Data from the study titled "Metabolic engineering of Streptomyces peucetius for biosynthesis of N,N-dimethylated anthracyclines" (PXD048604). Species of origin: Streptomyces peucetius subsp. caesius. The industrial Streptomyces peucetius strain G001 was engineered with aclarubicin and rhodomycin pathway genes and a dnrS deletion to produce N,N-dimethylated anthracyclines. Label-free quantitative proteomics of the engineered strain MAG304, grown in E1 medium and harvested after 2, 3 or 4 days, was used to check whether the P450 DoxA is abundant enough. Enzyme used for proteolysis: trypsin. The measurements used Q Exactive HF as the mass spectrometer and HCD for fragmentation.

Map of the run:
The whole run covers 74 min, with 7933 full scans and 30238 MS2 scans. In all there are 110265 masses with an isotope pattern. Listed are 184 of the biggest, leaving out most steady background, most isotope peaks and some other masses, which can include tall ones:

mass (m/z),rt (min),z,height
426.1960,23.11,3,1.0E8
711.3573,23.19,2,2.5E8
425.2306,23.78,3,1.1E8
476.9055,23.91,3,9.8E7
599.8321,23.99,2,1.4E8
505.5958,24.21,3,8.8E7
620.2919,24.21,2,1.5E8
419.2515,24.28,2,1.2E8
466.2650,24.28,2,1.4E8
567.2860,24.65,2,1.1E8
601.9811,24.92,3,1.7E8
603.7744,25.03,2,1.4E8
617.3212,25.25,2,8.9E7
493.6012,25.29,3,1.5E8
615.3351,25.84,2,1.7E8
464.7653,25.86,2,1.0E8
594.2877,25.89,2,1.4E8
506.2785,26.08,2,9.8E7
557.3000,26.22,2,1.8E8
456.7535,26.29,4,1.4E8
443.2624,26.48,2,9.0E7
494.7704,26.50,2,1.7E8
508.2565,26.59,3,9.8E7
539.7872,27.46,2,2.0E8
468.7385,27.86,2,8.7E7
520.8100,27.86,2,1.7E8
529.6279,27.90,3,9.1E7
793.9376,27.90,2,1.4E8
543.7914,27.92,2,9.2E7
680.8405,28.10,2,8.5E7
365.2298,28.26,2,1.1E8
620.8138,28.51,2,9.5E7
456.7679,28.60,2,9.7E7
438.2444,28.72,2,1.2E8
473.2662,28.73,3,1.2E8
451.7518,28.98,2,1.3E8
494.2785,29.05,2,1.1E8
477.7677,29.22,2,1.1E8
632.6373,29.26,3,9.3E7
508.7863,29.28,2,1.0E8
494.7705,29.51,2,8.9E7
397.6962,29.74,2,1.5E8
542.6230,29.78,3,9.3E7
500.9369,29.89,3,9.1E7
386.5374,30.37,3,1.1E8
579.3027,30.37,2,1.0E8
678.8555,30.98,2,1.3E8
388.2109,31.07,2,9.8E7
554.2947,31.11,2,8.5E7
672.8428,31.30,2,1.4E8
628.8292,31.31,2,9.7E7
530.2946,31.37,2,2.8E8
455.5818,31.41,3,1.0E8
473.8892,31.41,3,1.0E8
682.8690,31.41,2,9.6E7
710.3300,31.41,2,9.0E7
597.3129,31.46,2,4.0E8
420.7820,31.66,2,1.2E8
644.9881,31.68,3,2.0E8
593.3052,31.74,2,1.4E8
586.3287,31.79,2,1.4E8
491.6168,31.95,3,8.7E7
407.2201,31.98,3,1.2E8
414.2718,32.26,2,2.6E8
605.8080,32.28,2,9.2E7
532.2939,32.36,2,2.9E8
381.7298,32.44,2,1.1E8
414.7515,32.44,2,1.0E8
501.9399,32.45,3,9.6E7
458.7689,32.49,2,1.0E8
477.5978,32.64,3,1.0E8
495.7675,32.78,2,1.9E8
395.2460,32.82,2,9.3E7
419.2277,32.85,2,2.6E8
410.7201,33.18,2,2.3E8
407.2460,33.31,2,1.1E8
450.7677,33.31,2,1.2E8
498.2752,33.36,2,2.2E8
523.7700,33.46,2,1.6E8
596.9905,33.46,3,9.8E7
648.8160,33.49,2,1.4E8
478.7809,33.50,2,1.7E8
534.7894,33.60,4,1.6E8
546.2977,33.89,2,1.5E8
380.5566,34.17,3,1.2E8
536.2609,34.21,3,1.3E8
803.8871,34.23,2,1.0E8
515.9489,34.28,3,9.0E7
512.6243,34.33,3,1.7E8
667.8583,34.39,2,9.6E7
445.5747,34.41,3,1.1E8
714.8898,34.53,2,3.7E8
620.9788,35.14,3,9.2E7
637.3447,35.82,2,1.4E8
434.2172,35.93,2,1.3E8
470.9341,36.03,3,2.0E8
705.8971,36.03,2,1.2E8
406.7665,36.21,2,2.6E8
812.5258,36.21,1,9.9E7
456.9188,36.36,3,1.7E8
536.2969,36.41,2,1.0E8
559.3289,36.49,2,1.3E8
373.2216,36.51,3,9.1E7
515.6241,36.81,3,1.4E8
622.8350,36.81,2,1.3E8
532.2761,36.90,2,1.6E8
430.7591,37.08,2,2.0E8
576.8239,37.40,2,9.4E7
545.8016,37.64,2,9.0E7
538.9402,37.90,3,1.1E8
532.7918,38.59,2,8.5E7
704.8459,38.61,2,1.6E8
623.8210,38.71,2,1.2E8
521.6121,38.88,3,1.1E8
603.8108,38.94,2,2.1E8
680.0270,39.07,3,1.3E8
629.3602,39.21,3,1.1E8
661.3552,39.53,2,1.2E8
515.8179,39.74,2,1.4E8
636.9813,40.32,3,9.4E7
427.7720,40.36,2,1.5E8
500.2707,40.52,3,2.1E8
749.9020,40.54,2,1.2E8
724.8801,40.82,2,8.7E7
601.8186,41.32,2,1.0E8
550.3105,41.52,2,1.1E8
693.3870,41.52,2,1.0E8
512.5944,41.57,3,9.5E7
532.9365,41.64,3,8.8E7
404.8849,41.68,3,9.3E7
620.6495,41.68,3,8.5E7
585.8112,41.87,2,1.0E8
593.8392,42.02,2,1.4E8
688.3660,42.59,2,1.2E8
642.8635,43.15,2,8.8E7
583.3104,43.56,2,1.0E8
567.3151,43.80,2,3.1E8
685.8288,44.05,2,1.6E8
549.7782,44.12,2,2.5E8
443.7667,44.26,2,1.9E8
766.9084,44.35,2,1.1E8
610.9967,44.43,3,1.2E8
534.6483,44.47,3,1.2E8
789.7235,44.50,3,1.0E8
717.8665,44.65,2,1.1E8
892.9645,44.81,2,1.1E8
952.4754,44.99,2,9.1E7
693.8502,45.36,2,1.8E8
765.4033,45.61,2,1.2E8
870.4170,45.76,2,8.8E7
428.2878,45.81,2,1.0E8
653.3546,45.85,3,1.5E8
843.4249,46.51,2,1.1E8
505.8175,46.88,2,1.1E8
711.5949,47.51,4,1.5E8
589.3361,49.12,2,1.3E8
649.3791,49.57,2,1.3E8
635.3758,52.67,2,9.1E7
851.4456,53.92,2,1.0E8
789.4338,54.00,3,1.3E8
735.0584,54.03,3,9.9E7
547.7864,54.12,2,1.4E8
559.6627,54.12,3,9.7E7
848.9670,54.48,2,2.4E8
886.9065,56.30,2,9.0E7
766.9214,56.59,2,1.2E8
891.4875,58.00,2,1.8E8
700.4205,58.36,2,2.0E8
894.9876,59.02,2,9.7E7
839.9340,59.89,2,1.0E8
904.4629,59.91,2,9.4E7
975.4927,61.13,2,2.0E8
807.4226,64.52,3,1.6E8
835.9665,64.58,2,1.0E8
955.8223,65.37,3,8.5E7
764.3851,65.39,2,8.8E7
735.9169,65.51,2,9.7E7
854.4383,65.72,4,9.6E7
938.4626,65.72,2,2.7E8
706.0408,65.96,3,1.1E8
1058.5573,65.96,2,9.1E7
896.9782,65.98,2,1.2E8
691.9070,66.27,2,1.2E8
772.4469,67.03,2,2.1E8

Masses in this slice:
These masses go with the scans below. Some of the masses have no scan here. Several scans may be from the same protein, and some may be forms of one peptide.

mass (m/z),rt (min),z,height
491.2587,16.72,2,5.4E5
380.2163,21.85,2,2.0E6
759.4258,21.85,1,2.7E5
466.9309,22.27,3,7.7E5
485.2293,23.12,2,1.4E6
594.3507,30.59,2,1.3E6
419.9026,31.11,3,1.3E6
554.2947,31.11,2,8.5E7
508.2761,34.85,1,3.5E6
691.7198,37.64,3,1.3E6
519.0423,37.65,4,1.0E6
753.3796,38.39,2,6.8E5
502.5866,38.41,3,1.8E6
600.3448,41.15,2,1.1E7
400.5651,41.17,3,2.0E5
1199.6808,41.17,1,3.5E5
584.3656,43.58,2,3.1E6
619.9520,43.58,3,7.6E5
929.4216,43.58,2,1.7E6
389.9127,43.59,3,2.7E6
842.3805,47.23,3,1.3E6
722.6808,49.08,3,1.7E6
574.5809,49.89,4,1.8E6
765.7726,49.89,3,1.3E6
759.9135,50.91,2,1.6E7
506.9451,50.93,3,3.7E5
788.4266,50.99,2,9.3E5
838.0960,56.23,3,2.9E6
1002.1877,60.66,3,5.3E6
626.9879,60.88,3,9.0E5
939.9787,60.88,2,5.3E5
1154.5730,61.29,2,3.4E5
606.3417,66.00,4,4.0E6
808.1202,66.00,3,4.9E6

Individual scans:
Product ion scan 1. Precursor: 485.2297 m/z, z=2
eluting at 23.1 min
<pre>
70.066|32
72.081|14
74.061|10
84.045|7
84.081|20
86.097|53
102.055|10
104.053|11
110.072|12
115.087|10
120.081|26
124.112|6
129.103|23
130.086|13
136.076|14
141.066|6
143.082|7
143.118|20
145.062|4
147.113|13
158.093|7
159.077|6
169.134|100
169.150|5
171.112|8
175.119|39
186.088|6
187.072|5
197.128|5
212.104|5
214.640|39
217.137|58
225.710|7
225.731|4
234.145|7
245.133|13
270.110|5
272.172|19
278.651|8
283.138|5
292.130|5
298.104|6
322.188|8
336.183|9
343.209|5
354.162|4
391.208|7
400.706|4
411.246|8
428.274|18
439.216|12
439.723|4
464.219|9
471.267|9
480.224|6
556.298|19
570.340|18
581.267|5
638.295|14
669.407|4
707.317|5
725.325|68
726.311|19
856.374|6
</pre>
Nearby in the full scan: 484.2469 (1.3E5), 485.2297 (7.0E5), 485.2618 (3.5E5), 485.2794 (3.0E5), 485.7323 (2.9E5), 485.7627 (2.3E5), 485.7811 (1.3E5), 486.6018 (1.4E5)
Peak annotations: 74.061 -> imm T, 86.097 -> imm L/I, 104.053 -> imm M, 158.093 -> y(1)-NH3, 175.119 -> y(1), 217.137 -> a(2), 245.133 -> b(2), 354.162 -> y(7)-H2O++, 480.224 -> y(4), 581.267 -> y(5), 638.295 -> y(6), 707.317 -> y(7)-H2O, 725.325 -> y(7), 856.374 -> y(8)
What it could be:
  LMSGTSMSR 0.99
Likely also present: AATGVVQAPR (2+), giving 143.082 -> b(2), 272.172 -> y(2), 343.209 -> y(3), 471.267 -> y(4), 570.340 -> y(5), 669.407 -> y(6)

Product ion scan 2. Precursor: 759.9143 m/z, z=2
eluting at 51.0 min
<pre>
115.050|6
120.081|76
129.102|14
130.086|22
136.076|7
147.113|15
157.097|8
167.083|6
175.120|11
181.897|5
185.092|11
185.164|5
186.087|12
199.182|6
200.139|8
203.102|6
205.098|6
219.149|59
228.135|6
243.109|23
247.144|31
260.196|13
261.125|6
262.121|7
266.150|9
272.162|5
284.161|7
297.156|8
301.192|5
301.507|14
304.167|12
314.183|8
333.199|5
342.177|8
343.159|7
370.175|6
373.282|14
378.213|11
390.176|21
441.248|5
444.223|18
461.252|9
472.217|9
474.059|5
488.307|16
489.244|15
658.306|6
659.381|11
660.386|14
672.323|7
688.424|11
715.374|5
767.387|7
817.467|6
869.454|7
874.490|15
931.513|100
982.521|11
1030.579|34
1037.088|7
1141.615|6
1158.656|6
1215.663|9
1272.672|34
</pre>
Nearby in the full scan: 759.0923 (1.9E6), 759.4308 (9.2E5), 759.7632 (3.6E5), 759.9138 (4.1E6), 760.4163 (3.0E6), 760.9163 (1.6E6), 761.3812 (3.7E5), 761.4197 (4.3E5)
Peak annotations: 115.050 -> internal GG, 120.081 -> imm F, 129.102 -> y(1)-H2O, 130.086 -> y(1)-NH3, 147.113 -> y(1), 157.097 -> internal VG, 186.087 -> internal GQ, 200.139 -> internal QV-CO, 205.098 -> internal FG, 219.149 -> a(2), 228.135 -> internal QV, 243.109 -> internal GGQ, 247.144 -> b(2), 260.196 -> y(2), 262.121 -> internal FGG, 304.167 -> b(3), 342.177 -> internal GGQV, 343.159 -> internal VGGE, 373.282 -> y(3), 390.176 -> internal FGGQ, 461.252 -> a(5), 472.217 -> b(5)-NH3, 488.307 -> y(4), 489.244 -> b(5), 688.424 -> y(6), 817.467 -> y(7), 874.490 -> y(8), 931.513 -> y(9), 1030.579 -> y(10), 1141.615 -> y(11)-NH3, 1215.663 -> y(12), 1272.672 -> y(13)
What it could be:
  VFGGQVGGETVDLLK 0.99

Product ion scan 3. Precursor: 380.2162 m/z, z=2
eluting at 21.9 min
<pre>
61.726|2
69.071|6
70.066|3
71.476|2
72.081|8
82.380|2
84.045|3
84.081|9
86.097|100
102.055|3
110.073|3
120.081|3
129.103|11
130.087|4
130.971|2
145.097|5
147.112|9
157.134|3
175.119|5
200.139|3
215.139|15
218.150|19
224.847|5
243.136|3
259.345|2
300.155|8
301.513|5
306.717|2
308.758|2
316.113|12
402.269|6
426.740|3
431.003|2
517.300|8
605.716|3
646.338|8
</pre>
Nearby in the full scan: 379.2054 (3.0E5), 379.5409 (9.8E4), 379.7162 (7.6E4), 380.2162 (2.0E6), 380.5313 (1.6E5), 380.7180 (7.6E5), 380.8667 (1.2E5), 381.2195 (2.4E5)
Peak annotations: 84.045 -> imm E-H2O, 84.081 -> imm K-NH3, 86.097 -> imm L/I, 102.055 -> imm E, 129.103 -> y(1)-H2O, 130.087 -> y(1)-NH3, 147.112 -> y(1), 200.139 -> y(2)-H2O, 215.139 -> a(2), 218.150 -> y(2), 243.136 -> b(2), 300.155 -> internal DAI, 316.113 -> internal EDA, 402.269 -> y(4), 517.300 -> y(5), 646.338 -> y(6)
What it could be:
  IEDAIAK 0.99

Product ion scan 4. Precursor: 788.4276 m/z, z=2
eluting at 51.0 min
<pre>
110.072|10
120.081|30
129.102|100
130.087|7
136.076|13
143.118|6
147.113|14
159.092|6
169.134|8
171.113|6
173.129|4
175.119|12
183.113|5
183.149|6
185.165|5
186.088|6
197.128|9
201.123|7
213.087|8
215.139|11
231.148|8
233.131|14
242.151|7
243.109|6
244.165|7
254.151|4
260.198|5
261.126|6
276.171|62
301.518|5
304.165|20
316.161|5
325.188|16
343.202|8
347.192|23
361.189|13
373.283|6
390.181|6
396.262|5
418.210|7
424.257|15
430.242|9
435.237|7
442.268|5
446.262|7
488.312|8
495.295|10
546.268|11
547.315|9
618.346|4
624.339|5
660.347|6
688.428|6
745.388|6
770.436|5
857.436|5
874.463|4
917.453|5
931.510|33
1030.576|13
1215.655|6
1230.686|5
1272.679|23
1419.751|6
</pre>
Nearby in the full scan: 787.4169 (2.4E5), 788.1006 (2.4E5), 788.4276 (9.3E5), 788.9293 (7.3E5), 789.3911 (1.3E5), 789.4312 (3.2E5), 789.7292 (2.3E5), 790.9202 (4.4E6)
Compared with scan 2, the neutral mass is about 57.03 Da heavier. The peaks in common include scan 2's y(2), y(3), y(4), y(6), y(9), y(10), y(12) and y(13). Shifted by that mass: scan 2's b(2) to 304.165, b(3) to 361.189, b(5) to 546.268.
Peak annotations: 120.081 -> imm F, 129.102 -> a(1), 130.087 -> y(1)-NH3, 147.113 -> y(1), 173.129 -> internal TV-CO, 183.113 -> internal TV-H2O, 186.088 -> internal GQ, 201.123 -> internal TV, 243.109 -> internal GGQ, 260.198 -> y(2), 276.171 -> a(2), 304.165 -> b(2), 361.189 -> b(3), 373.283 -> y(3), 390.181 -> internal FGGQ, 418.210 -> b(4), 488.312 -> y(4), 546.268 -> b(5), 688.428 -> y(6), 931.510 -> y(9), 1030.576 -> y(10), 1215.655 -> y(12), 1272.679 -> y(13), 1419.751 -> y(14)
What it could be:
  [Carbamidomethyl]-VFGGQVGGETVDLLK 0.85
  another sequence or form 0.15

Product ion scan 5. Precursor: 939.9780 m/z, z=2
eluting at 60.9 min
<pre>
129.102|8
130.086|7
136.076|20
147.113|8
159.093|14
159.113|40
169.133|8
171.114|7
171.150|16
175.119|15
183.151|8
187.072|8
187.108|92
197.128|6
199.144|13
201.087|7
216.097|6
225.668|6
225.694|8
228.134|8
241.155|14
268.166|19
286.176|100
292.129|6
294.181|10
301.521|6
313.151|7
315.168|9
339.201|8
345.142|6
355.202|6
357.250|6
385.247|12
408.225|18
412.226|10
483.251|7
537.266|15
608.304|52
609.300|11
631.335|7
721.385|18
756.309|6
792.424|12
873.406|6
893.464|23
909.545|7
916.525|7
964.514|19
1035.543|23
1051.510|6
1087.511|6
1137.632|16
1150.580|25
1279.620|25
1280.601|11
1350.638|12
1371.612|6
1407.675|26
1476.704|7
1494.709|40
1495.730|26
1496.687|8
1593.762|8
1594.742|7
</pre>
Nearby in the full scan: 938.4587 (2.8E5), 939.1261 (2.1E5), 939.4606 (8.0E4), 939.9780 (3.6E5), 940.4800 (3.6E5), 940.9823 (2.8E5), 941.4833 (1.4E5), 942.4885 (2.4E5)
Peak annotations: 129.102 -> y(1)-H2O, 130.086 -> y(1)-NH3, 147.113 -> y(1), 159.113 -> a(2), 171.150 -> internal VV-CO, 187.072 -> internal DA, 187.108 -> b(2), 199.144 -> internal VV, 201.087 -> internal AE, 216.097 -> internal SGA, 268.166 -> b(3)-H2O, 286.176 -> b(3), 294.181 -> y(2), 315.168 -> internal VSGA, 345.142 -> internal SGAE, 357.250 -> a(4), 385.247 -> b(4), 408.225 -> y(3), 537.266 -> y(4), 608.304 -> y(5), 721.385 -> y(6), 792.424 -> y(7), 893.464 -> y(8), 964.514 -> y(9), 1035.543 -> y(10), 1087.511 -> b(12), 1150.580 -> y(11), 1279.620 -> y(12), 1350.638 -> y(13), 1407.675 -> y(14), 1476.704 -> y(15)-H2O, 1494.709 -> y(15), 1593.762 -> y(16)
What it could be:
  SVVVSGAEDAATAIAENFK 0.99

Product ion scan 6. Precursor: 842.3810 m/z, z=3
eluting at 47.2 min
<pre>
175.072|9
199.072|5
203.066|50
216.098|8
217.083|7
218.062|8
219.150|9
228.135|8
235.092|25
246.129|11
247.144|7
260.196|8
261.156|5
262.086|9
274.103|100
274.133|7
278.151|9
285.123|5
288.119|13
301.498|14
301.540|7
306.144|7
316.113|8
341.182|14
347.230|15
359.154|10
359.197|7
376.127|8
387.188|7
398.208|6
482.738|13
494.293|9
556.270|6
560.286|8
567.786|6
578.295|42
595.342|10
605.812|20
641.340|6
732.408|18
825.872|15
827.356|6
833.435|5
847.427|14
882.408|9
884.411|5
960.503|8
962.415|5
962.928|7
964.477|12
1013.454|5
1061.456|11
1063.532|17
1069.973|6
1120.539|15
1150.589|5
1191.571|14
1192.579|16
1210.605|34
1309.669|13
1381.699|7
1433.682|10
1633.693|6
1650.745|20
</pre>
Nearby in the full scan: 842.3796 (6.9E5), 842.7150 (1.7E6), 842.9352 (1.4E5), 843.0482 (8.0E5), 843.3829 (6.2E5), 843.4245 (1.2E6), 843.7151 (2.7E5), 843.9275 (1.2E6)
Peak annotations: 175.072 -> a(2), 203.066 -> b(2), 216.098 -> internal NT, 228.135 -> internal IN, 260.196 -> y(2), 262.086 -> internal TC[Carbamidomethyl], 274.103 -> b(3), 347.230 -> y(3), 376.127 -> internal NTC[Carbamidomethyl], 387.188 -> b(4), 494.293 -> y(4), 595.342 -> y(5), 732.408 -> y(6), 825.872 -> y(14)++, 847.427 -> y(7), 882.408 -> y(15)++, 960.503 -> y(8), 962.415 -> y(16)++, 1061.456 -> y(18)-NH3++, 1069.973 -> y(18)++, 1120.539 -> y(9), 1191.571 -> y(10), 1192.579 -> y(10) isotope, 1433.682 -> y(12), 1633.693 -> y(14)-NH3, 1650.745 -> y(14)
What it could be:
  SDAINTC[Carbamidomethyl]IGC[Carbamidomethyl]NQAC[Carbamidomethyl]LDHTFSLK 0.99

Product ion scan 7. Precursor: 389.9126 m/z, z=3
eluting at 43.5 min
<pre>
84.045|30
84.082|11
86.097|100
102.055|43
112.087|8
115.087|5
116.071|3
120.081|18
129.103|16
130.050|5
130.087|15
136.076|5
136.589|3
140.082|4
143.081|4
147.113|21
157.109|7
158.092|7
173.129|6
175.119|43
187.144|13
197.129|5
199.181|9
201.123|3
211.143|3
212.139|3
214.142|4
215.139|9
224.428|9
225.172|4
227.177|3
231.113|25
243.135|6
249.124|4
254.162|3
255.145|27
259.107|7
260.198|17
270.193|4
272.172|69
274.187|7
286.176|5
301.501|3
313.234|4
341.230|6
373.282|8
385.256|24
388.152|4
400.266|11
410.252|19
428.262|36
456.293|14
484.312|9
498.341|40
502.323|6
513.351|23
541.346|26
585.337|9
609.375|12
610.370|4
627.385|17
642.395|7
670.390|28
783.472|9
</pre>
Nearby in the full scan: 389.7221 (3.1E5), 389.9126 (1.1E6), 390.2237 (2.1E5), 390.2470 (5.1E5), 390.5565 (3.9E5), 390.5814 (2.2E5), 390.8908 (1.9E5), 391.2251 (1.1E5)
Peak annotations: 84.045 -> imm E-H2O, 86.097 -> imm L/I, 102.055 -> imm E, 112.087 -> imm R-NH3, 136.589 -> y(2)++, 157.109 -> y(1)-H2O, 158.092 -> y(1)-NH3, 173.129 -> internal SL-CO, 175.119 -> y(1), 199.181 -> internal LI-CO, 201.123 -> internal SL, 211.143 -> internal IP, 215.139 -> internal LE-CO, 227.177 -> internal LI, 243.135 -> internal LE, 254.162 -> y(2)-H2O, 255.145 -> y(2)-NH3, 270.193 -> b(2), 272.172 -> y(2), 313.234 -> a(3), 341.230 -> b(3), 385.256 -> y(3), 400.266 -> a(4), 410.252 -> b(4)-H2O, 428.262 -> b(4), 498.341 -> y(4), 513.351 -> a(5), 541.346 -> b(5), 609.375 -> y(5)-H2O, 627.385 -> y(5), 642.395 -> a(6), 670.390 -> b(6), 783.472 -> b(7)
What it could be:
  RIASLELIPR 0.99

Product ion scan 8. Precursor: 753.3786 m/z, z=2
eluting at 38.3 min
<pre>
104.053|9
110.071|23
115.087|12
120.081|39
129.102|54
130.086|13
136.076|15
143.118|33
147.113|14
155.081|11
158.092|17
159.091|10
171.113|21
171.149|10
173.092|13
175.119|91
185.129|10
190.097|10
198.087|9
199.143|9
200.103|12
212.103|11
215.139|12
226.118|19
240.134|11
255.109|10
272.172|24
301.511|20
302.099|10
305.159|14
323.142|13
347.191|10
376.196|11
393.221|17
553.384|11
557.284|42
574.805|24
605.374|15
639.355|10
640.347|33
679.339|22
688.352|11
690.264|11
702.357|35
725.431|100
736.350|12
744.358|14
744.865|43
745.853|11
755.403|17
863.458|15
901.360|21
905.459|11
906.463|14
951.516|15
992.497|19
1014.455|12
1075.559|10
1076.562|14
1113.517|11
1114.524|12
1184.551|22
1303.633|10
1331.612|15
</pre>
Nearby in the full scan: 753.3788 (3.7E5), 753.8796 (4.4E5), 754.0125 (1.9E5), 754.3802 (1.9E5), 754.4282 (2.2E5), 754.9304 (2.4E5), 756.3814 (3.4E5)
Peak annotations: 104.053 -> imm M, 120.081 -> imm F, 158.092 -> y(1)-NH3, 175.119 -> y(1), 305.159 -> y(2)-NH3, 376.196 -> y(3)-NH3, 393.221 -> y(3), 574.805 -> y(9)++, 605.374 -> y(5), 679.339 -> y(11)-NH3++, 744.358 -> precursor-H2O++, 744.865 -> precursor-NH3++, 863.458 -> y(7), 901.360 -> b(7), 992.497 -> y(8), 1014.455 -> b(8), 1113.517 -> b(9), 1114.524 -> b(9) isotope, 1184.551 -> b(10), 1303.633 -> a(11), 1331.612 -> b(11)
What it could be:
  MPEREEEIVAFR 0.99

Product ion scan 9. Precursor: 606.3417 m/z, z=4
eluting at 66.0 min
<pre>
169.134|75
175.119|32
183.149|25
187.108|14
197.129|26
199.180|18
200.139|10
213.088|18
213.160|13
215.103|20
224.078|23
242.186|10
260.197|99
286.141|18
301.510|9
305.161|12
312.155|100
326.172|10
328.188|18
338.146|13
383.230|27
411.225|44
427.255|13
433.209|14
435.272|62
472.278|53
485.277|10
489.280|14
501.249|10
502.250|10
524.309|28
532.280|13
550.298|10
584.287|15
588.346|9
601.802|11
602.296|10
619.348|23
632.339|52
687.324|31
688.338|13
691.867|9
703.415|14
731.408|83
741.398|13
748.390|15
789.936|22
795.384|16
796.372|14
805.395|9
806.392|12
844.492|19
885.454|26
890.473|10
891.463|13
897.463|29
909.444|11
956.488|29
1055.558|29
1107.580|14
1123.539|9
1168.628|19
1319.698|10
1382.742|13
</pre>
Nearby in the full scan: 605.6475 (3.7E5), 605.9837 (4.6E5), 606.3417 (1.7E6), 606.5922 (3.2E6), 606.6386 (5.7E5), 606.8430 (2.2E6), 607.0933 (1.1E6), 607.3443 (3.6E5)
Peak annotations: 200.139 -> b(2), 242.186 -> y(2)-H2O, 260.197 -> y(2), 286.141 -> internal GVE, 312.155 -> internal PVD, 326.172 -> internal PDL, 328.188 -> internal DVL, 338.146 -> internal AHE, 411.225 -> internal PVDV, 427.255 -> internal VDVL, 433.209 -> internal GVEF, 472.278 -> y(4), 485.277 -> b(5), 524.309 -> internal PVDVL, 619.348 -> y(5), 632.339 -> b(6), 691.867 -> y(12)++, 703.415 -> a(7), 731.408 -> b(7), 741.398 -> y(13)++, 748.390 -> y(6), 789.936 -> y(14)++, 844.492 -> b(8), 885.454 -> y(7), 956.488 -> y(8), 1055.558 -> y(9), 1168.628 -> y(10), 1382.742 -> y(12)
What it could be:
  AKGVEFVLPVDVLVAHEFPDLK 0.99

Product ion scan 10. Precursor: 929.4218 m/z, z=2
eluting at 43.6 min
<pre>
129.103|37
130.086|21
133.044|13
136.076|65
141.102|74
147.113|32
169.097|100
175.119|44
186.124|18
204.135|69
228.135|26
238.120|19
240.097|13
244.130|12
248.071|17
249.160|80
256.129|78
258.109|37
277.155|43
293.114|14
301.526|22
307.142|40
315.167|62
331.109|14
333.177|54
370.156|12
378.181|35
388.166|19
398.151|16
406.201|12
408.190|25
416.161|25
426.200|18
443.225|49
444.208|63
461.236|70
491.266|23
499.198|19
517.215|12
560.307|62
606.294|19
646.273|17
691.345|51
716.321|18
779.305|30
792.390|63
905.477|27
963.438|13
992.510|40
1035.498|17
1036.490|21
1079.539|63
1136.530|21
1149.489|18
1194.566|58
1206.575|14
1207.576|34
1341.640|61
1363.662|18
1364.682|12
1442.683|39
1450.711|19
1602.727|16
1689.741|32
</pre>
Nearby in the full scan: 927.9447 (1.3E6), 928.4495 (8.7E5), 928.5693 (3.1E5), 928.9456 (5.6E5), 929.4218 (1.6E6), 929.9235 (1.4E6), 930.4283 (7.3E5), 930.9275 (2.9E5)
Peak annotations: 129.103 -> y(1)-H2O, 130.086 -> y(1)-NH3, 133.044 -> imm C(cam), 141.102 -> a(2), 147.113 -> y(1), 169.097 -> b(2), 186.124 -> y(2)-H2O, 204.135 -> y(2), 228.135 -> a(3), 238.120 -> b(3)-H2O, 240.097 -> internal QE-H2O, 248.071 -> internal SC[Carbamidomethyl], 256.129 -> b(3), 258.109 -> internal QE, 315.167 -> y(3)-H2O, 333.177 -> y(3), 388.166 -> a(4), 398.151 -> b(4)-H2O, 416.161 -> b(4), 443.225 -> y(4)-H2O, 444.208 -> y(4)-NH3, 461.236 -> y(4), 499.198 -> b(5)-H2O, 560.307 -> y(5), 646.273 -> b(6)-H2O, 691.345 -> y(6), 779.305 -> b(7), 792.390 -> y(7), 905.477 -> y(8), 992.510 -> y(9), 1079.539 -> y(10), 1149.489 -> b(11)-H2O, 1194.566 -> y(11), 1341.640 -> y(12), 1442.683 -> y(13), 1602.727 -> y(14), 1689.741 -> y(15)
What it could be:
  PASC[Carbamidomethyl]TFDSSLTMVQEGK 0.99

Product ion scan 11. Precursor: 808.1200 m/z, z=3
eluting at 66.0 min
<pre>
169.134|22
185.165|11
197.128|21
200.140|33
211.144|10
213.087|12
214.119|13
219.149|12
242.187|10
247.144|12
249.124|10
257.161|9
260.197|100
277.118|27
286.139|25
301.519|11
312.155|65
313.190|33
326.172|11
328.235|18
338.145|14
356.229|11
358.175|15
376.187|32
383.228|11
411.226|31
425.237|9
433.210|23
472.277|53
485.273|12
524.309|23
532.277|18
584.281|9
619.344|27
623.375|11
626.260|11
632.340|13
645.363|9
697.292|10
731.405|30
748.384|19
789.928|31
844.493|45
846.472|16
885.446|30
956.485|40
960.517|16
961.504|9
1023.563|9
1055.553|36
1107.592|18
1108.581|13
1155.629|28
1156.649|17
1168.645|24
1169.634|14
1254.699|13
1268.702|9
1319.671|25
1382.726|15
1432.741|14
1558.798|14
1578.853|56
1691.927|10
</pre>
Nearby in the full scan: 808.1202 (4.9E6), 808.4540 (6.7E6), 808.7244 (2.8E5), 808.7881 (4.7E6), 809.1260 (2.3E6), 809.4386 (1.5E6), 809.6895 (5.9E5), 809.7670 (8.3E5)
Same neutral mass as scan 9, in a different charge state and at about the same time. The peaks in common include scan 9's y(5), y(6), y(7), y(8), y(9), y(10), y(12) and y(14)++.
Peak annotations: 169.134 -> internal PV-CO, 197.128 -> internal PV, 200.140 -> b(2), 211.144 -> internal LP, 213.087 -> internal PD, 219.149 -> internal FV-CO, 242.187 -> y(2)-H2O, 247.144 -> internal FV, 249.124 -> internal EF-CO, 257.161 -> b(3), 260.197 -> y(2), 277.118 -> internal EF, 286.139 -> internal GVE, 312.155 -> internal PVD, 326.172 -> internal PDL, 328.235 -> a(4), 338.145 -> internal AHE, 356.229 -> b(4), 358.175 -> internal VEF-H2O, 376.187 -> internal VEF, 411.226 -> internal PVDV, 425.237 -> internal LPVD, 433.210 -> internal GVEF, 472.277 -> y(4), 485.273 -> b(5), 524.309 -> internal PVDVL, 619.344 -> y(5), 623.375 -> internal PVDVLV, 632.340 -> b(6), 731.405 -> b(7), 748.384 -> y(6), 789.928 -> y(14)++, 844.493 -> b(8), 846.472 -> y(15)++, 885.446 -> y(7), 956.485 -> y(8), 1055.553 -> y(9), 1168.645 -> y(10), 1254.699 -> b(12), 1382.726 -> y(12), 1578.853 -> y(14), 1691.927 -> y(15)
What it could be:
  AKGVEFVLPVDVLVAHEFPDLK 0.99

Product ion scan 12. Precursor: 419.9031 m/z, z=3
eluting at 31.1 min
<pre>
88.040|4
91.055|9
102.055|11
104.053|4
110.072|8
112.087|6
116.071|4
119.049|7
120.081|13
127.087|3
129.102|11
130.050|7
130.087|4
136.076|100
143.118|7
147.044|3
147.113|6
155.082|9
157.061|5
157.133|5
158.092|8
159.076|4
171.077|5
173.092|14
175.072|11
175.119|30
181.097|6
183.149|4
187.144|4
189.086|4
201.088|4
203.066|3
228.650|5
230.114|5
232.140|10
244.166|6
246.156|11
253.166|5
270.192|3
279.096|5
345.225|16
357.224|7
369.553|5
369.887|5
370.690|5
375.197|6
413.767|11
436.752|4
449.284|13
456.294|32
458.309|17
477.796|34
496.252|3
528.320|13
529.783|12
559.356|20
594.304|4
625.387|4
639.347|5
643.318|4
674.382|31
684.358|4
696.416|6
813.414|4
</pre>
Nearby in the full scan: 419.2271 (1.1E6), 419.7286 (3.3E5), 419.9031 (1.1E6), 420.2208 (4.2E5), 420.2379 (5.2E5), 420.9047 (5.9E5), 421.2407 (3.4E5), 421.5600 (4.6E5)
Peak annotations: 88.040 -> a(1), 112.087 -> imm R-NH3, 158.092 -> y(1)-NH3, 175.072 -> a(2), 175.119 -> y(1), 203.066 -> b(2), 230.114 -> internal TGA, 357.224 -> y(6)++, 413.767 -> y(7)++, 449.284 -> y(8)++, 477.796 -> y(9)++, 528.320 -> y(10)++, 696.416 -> y(6)-NH3
What it could be:
  DSTGALATIRPR 0.99

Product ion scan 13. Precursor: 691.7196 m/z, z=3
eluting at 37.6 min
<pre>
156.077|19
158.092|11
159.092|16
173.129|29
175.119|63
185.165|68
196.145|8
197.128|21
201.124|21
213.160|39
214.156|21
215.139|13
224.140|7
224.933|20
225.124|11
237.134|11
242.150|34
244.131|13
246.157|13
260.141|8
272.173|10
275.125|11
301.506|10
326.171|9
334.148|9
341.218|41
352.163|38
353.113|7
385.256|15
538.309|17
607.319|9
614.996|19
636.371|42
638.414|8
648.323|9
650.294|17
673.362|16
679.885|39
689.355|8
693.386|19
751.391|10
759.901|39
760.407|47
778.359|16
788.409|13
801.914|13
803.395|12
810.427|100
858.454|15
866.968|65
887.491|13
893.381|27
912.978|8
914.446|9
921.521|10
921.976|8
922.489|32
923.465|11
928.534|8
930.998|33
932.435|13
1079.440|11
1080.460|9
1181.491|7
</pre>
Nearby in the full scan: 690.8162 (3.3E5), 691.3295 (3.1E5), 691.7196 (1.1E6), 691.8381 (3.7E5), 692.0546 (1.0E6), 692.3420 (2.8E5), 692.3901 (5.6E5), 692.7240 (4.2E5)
Peak annotations: 158.092 -> y(1)-NH3, 175.119 -> y(1), 185.165 -> a(2), 197.128 -> internal PV, 213.160 -> b(2), 214.156 -> internal LQ-CO, 215.139 -> internal LT, 237.134 -> internal VH, 242.150 -> internal LQ, 341.218 -> b(3), 385.256 -> y(3), 538.309 -> y(9)++, 636.371 -> y(11)++, 638.414 -> y(5), 679.885 -> y(12)++, 751.391 -> y(13)-NH3++, 759.901 -> y(13)++, 760.407 -> y(13)++ isotope, 801.914 -> y(14)-NH3++, 810.427 -> y(14)++, 858.454 -> y(15)-NH3++, 866.968 -> y(15)++, 921.521 -> y(8)-NH3, 922.489 -> y(16)-NH3++, 930.998 -> y(16)++
What it could be:
  VLQLTC[Carbamidomethyl]SPVHNSVPRPIR 0.99

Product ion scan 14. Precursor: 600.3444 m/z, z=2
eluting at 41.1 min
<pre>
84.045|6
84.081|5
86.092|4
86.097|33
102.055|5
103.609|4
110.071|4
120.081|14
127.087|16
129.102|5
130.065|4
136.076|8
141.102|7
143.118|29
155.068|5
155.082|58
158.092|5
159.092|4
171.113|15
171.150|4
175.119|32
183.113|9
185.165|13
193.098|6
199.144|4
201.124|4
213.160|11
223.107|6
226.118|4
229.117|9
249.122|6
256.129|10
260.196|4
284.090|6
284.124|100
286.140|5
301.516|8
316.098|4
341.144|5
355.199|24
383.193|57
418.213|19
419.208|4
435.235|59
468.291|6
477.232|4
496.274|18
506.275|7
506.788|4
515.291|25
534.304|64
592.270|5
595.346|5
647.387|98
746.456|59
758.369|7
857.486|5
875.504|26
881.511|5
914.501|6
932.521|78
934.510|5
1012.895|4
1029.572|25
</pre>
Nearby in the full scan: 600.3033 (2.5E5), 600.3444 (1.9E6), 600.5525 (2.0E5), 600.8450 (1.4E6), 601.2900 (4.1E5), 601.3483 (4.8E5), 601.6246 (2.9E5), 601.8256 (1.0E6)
Peak annotations: 84.045 -> imm E-H2O, 86.097 -> imm L/I, 102.055 -> imm E, 127.087 -> internal PG-CO, 136.076 -> imm Y, 143.118 -> a(2), 155.082 -> internal PG, 158.092 -> y(1)-NH3, 171.113 -> b(2), 175.119 -> y(1), 185.165 -> internal VI-CO, 201.124 -> internal EV-CO, 213.160 -> internal VI, 226.118 -> internal APG, 229.117 -> internal EV, 284.124 -> internal PGE, 286.140 -> internal GEV, 383.193 -> internal PGEV, 418.213 -> y(3)-NH3, 435.235 -> y(3), 496.274 -> internal PGEVI, 515.291 -> y(9)++, 534.304 -> y(4), 595.346 -> internal PGEVIV, 647.387 -> y(5), 746.456 -> y(6), 857.486 -> y(7)-H2O, 875.504 -> y(7), 932.521 -> y(8), 1029.572 -> y(9)
What it could be:
  VAPGEVIVPYR 0.99

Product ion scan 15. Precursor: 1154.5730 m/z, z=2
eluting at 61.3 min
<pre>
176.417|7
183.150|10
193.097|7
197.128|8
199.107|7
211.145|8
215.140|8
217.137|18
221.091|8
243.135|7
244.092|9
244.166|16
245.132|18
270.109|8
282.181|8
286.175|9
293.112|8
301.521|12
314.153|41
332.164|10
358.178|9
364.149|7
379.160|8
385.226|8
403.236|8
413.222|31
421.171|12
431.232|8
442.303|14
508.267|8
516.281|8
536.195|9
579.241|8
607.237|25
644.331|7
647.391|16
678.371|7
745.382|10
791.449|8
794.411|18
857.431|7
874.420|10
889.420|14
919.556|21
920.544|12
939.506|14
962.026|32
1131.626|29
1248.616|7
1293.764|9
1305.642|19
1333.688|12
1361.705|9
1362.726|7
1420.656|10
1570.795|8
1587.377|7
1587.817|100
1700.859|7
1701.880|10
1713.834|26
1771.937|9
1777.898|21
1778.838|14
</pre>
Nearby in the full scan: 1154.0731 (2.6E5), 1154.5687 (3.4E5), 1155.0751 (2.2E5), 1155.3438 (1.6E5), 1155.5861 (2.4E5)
Peak annotations: 244.092 -> b(3), 282.181 -> internal ALP, 364.149 -> internal YEA, 421.171 -> internal AGYE, 508.267 -> y(3), 536.195 -> b(5), 579.241 -> a(6), 607.237 -> b(6), 678.371 -> y(5), 791.449 -> y(6), 794.411 -> y(13)++, 919.556 -> y(7), 1131.626 -> y(9), 1361.705 -> y(11), 1570.795 -> y(13)-NH3, 1587.817 -> y(13), 1771.937 -> y(15)
What it could be:
  DAGYEALPETEPDKLGIWFR at M+1 0.99

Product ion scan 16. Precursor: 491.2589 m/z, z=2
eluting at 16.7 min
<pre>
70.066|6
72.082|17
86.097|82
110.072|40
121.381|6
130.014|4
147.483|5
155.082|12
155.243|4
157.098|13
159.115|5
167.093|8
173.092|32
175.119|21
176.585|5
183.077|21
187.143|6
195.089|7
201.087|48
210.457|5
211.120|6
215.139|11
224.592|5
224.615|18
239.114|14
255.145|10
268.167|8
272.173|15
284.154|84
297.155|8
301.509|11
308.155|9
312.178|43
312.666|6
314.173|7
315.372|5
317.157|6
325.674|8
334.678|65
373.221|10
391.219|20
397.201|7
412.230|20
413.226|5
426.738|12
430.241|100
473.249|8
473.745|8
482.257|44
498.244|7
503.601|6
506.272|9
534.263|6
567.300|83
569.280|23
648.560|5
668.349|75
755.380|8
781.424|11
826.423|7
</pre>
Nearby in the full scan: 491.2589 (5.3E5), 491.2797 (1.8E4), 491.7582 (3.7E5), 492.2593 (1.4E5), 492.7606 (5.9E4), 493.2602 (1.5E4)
Peak annotations: 70.066 -> imm P, 86.097 -> imm L/I, 110.072 -> imm H, 167.093 -> internal HG-CO, 173.092 -> a(2), 175.119 -> y(1), 183.077 -> b(2)-H2O, 187.143 -> internal IT-CO, 195.089 -> internal HG, 201.087 -> b(2), 211.120 -> internal TH-CO, 215.139 -> internal IT, 239.114 -> internal TH, 255.145 -> y(2)-NH3, 272.173 -> y(2), 284.154 -> y(5)++, 314.173 -> b(3), 325.674 -> y(6)-H2O++, 334.678 -> y(6)++, 373.221 -> y(3), 391.219 -> y(7)++, 412.230 -> y(4)-H2O, 426.738 -> y(8)++, 430.241 -> y(4), 482.257 -> precursor-H2O++, 534.263 -> b(5)-H2O, 567.300 -> y(5), 668.349 -> y(6)
What it could be:
  EAITHGTPR 0.99

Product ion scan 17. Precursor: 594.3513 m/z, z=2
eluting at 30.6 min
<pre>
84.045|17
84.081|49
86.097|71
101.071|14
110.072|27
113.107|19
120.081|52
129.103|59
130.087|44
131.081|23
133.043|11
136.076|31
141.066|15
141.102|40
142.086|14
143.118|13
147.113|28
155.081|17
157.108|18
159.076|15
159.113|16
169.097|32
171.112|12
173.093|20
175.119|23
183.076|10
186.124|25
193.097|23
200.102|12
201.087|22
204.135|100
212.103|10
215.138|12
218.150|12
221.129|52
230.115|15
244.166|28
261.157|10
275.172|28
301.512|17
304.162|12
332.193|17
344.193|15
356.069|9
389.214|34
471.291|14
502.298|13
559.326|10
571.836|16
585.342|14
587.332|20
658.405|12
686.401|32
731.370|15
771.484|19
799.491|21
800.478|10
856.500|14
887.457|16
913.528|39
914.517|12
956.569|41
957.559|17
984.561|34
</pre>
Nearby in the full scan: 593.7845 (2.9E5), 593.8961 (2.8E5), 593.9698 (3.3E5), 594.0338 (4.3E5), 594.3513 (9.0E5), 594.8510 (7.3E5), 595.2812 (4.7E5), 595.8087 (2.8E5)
Peak annotations: no assignments
What it could be: not identified

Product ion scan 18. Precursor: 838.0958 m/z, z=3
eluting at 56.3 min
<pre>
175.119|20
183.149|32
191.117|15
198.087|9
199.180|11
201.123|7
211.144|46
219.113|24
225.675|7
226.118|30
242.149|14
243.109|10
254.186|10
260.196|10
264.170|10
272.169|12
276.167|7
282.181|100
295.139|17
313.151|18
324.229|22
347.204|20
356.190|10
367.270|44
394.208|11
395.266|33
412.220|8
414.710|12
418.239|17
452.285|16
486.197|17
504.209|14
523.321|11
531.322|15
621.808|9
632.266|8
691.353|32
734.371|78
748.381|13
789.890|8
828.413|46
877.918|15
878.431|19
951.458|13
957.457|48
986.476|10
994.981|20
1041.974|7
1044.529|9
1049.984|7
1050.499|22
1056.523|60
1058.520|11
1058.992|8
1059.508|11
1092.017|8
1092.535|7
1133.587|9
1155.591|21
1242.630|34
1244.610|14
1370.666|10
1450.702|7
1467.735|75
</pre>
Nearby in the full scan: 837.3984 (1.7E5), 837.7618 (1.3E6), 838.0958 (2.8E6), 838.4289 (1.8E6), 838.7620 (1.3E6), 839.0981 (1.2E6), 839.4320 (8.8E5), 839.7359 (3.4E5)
Peak annotations: no assignments
What it could be: no peptide assigned

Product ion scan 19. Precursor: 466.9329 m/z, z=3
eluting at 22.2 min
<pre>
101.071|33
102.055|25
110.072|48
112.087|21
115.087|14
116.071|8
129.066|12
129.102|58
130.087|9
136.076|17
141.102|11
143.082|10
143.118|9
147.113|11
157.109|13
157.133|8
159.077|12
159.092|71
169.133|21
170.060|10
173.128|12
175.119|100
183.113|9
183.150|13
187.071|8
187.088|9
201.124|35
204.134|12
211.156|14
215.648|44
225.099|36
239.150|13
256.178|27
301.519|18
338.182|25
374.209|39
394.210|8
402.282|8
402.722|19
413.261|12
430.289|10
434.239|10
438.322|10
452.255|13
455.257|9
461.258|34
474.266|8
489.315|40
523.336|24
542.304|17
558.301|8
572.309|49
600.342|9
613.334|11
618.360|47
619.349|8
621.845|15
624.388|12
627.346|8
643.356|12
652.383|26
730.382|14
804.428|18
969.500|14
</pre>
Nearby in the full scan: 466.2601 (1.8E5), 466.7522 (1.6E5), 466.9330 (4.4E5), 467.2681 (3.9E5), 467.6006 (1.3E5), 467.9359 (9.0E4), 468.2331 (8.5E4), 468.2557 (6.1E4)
Peak annotations: 102.055 -> imm E, 112.087 -> imm R-NH3, 157.109 -> y(1)-H2O, 175.119 -> y(1), 215.648 -> y(3)++, 239.150 -> b(2)-NH3, 256.178 -> b(2), 374.209 -> y(6)++, 413.261 -> y(3)-NH3, 430.289 -> y(3), 461.258 -> precursor-NH3+++, 523.336 -> b(5), 542.304 -> y(4)-NH3, 572.309 -> y(10)++, 613.334 -> y(11)-NH3++, 621.845 -> y(11)++, 624.388 -> a(6), 643.356 -> y(5)-NH3, 652.383 -> b(6), 730.382 -> y(6)-NH3, 969.500 -> b(9)
What it could be:
  RVPLGESTEVRR 0.99

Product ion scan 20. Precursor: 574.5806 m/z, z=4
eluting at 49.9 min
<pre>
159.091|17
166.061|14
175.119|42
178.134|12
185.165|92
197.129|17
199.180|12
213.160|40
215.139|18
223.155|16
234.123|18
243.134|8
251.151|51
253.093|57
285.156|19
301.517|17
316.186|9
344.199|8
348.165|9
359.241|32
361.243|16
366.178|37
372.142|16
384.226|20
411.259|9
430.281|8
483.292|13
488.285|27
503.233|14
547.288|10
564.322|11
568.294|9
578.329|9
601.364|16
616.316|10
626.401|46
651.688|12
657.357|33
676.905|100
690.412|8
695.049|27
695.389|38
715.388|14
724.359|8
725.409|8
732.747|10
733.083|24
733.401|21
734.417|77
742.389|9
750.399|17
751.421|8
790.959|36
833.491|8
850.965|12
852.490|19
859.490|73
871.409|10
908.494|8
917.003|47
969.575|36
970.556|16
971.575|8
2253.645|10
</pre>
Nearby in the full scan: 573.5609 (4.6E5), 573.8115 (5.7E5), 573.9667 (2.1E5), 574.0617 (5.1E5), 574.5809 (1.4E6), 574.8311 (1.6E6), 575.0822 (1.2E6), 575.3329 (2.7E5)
Peak annotations: 175.119 -> y(1), 185.165 -> a(2), 197.129 -> internal TI-H2O, 213.160 -> b(2), 215.139 -> internal TI, 223.155 -> internal LH-CO, 243.134 -> internal IE, 251.151 -> internal LH, 253.093 -> internal HD, 359.241 -> y(3), 366.178 -> internal LHD, 488.285 -> y(4), 503.233 -> internal LHDH, 578.329 -> b(5), 601.364 -> y(5), 657.357 -> y(18)+++, 676.905 -> y(13)++, 695.049 -> y(19)+++, 695.389 -> y(19)+++ isotope, 715.388 -> b(6), 725.409 -> y(14)-H2O++, 732.747 -> y(20)+++, 733.083 -> y(20)+++ isotope, 734.417 -> y(14)++, 790.959 -> y(15)++, 859.490 -> y(16)++, 908.494 -> y(17)-NH3++, 917.003 -> y(17)++, 969.575 -> y(9)
What it could be:
  VLLHDHLDGGLRPGTIIELAR 0.99

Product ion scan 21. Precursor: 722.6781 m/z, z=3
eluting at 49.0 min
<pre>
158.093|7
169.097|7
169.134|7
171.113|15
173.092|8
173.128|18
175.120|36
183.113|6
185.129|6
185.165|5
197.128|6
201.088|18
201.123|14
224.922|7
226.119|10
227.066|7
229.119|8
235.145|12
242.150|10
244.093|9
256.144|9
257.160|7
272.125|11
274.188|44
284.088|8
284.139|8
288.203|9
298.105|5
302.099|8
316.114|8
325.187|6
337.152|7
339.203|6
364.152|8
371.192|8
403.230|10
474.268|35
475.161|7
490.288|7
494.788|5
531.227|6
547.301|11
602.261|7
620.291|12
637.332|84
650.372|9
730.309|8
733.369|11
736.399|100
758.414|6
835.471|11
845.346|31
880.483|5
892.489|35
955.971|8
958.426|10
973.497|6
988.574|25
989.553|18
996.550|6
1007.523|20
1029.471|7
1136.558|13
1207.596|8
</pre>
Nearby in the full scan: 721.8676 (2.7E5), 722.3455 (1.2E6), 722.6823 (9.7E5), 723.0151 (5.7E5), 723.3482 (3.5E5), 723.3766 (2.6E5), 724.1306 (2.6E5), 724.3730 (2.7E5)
Peak annotations: 158.093 -> y(1)-NH3, 171.113 -> b(2), 173.092 -> internal AE-CO, 175.120 -> y(1), 185.129 -> internal LA, 201.088 -> internal AE, 201.123 -> internal DL-CO, 229.119 -> internal DL, 242.150 -> b(3), 244.093 -> internal QD, 257.160 -> y(2)-NH3, 272.125 -> internal AAE, 274.188 -> y(2), 284.088 -> internal EDG-H2O, 298.105 -> internal AED-H2O, 302.099 -> internal EDG, 316.114 -> internal AED, 364.152 -> internal YAE, 371.192 -> b(4), 403.230 -> y(3), 474.268 -> y(4), 475.161 -> internal C[Carbamidomethyl]AQD, 531.227 -> b(5), 602.261 -> b(6), 637.332 -> y(5), 736.399 -> y(6), 835.471 -> y(7), 845.346 -> b(8), 892.489 -> y(8), 958.426 -> b(9), 1007.523 -> y(9), 1029.471 -> b(10), 1136.558 -> y(10), 1207.596 -> y(11)
What it could be:
  VAAEC[Carbamidomethyl]AQDLAEDGVVYAEVR at M+1 0.99

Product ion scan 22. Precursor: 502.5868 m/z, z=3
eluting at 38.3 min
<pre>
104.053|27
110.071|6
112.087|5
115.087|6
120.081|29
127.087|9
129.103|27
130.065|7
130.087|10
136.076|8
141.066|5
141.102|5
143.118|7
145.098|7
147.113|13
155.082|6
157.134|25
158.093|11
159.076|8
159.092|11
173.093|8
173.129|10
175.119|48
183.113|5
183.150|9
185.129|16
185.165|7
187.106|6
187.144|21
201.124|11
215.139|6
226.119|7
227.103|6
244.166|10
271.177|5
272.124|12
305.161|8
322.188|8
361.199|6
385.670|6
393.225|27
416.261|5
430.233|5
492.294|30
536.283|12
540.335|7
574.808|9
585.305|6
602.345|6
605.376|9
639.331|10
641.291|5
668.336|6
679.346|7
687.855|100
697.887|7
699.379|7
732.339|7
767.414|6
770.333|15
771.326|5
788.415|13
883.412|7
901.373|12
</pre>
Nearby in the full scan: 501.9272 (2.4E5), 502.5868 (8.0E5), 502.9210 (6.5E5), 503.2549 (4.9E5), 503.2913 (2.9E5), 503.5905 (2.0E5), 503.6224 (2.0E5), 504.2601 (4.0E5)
The same neutral mass as scan 8, in a different charge state and at about the same time. Recurring here: that scan's b(7), y(1), y(3), y(5) and y(9)++.
Peak annotations: 104.053 -> imm M, 112.087 -> imm R-NH3, 120.081 -> imm F, 158.093 -> y(1)-NH3, 175.119 -> y(1), 227.103 -> internal PE, 305.161 -> y(2)-NH3, 322.188 -> y(2), 393.225 -> y(3), 492.294 -> y(4), 574.808 -> y(9)++, 605.376 -> y(5), 639.331 -> y(10)++, 641.291 -> internal PEREE, 679.346 -> y(11)-NH3++, 687.855 -> y(11)++, 770.333 -> internal PEREEE, 901.373 -> b(7)
What it could be:
  MPEREEEIVAFR 0.99

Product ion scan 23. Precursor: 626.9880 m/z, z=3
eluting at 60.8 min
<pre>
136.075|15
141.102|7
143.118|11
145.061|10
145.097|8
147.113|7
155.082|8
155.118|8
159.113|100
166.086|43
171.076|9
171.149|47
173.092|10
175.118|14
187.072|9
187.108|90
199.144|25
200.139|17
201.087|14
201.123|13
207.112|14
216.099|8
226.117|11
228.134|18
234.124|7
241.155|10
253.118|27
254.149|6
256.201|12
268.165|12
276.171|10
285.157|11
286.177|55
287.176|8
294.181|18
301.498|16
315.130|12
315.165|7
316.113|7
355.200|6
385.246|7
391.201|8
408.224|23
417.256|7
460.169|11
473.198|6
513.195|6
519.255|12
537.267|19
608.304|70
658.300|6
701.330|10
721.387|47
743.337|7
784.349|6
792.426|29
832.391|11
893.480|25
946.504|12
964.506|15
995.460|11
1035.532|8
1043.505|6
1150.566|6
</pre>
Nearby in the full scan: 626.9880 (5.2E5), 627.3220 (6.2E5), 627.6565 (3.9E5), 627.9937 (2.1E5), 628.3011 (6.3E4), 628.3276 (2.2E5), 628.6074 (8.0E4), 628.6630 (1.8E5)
Same neutral mass as scan 5, at another charge and at about the same time. The peaks in common include scan 5's y(3), y(4), y(5), y(6), y(7), y(8), y(9) and y(11).
Peak annotations: 145.061 -> internal SG, 145.097 -> internal AT-CO, 147.113 -> y(1), 155.082 -> internal AT-H2O, 159.113 -> a(2), 171.149 -> internal VV-CO, 173.092 -> internal AT, 187.072 -> internal DA, 187.108 -> b(2), 199.144 -> internal VV, 201.087 -> internal AE, 216.099 -> internal SGA, 268.165 -> b(3)-H2O, 276.171 -> y(2)-H2O, 286.177 -> b(3), 294.181 -> y(2), 315.130 -> internal AEN, 315.165 -> internal VSGA, 316.113 -> internal AED, 385.246 -> b(4), 391.201 -> y(3)-NH3, 408.224 -> y(3), 519.255 -> y(4)-H2O, 537.267 -> y(4), 608.304 -> y(5), 721.387 -> y(6), 792.426 -> y(7), 893.480 -> y(8), 946.504 -> y(9)-H2O, 964.506 -> y(9), 1150.566 -> y(11)
What it could be:
  SVVVSGAEDAATAIAENFK 0.99

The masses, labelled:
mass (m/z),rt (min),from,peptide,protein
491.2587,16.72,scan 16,EAITHGTPR,-
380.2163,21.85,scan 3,IEDAIAK,-
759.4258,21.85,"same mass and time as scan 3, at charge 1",IEDAIAK,-
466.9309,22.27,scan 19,RVPLGESTEVRR,Pirin family protein (A0ABY6IG33)
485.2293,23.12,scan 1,LMSGTSMSR,add
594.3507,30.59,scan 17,unlabelled,-
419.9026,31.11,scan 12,DSTGALATIRPR,Pirin family protein (A0ABY6IG33)
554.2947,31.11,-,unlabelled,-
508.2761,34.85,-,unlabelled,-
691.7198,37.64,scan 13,VLQLTC[Carbamidomethyl]SPVHNSVPRPIR,-
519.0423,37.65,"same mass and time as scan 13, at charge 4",VLQLTC[Carbamidomethyl]SPVHNSVPRPIR,-
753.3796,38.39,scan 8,MPEREEEIVAFR,-
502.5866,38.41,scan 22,MPEREEEIVAFR,-
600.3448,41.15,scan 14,VAPGEVIVPYR,-
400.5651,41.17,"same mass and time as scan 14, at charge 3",VAPGEVIVPYR,-
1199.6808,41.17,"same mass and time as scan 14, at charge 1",VAPGEVIVPYR,-
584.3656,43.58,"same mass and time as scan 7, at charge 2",RIASLELIPR,-
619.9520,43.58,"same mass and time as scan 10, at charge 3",PASC[Carbamidomethyl]TFDSSLTMVQEGK,-
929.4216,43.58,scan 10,PASC[Carbamidomethyl]TFDSSLTMVQEGK,-
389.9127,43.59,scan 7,RIASLELIPR,-
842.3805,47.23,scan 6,SDAINTC[Carbamidomethyl]IGC[Carbamidomethyl]NQAC[Carbamidomethyl]LDHTFSLK,-
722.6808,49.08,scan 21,VAAEC[Carbamidomethyl]AQDLAEDGVVYAEVR at M+1,add
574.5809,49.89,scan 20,VLLHDHLDGGLRPGTIIELAR,add
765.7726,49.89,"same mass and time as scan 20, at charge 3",VLLHDHLDGGLRPGTIIELAR,add
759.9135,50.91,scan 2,VFGGQVGGETVDLLK,-
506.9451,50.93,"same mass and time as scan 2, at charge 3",VFGGQVGGETVDLLK,-
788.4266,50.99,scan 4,[Carbamidomethyl]-VFGGQVGGETVDLLK,-
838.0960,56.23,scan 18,unlabelled,-
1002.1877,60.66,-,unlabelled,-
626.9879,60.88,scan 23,SVVVSGAEDAATAIAENFK,-
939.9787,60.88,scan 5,SVVVSGAEDAATAIAENFK,-
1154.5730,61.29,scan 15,DAGYEALPETEPDKLGIWFR at M+1,add
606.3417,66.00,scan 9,AKGVEFVLPVDVLVAHEFPDLK,-
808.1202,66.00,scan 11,AKGVEFVLPVDVLVAHEFPDLK,-

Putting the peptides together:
- Scans 1, 15, 20 and 21: 4 peptides of Adenosine deaminase (add, A0ABY6IAL5). These scans cover residues 20-60, 91-110 and 307-315 of its 378 residues.
- Scans 12 and 19: 2 peptides of Pirin family protein (OGH68_33880, A0ABY6IG33). These scans cover residues 32-43 and 98-109 of its 321 residues.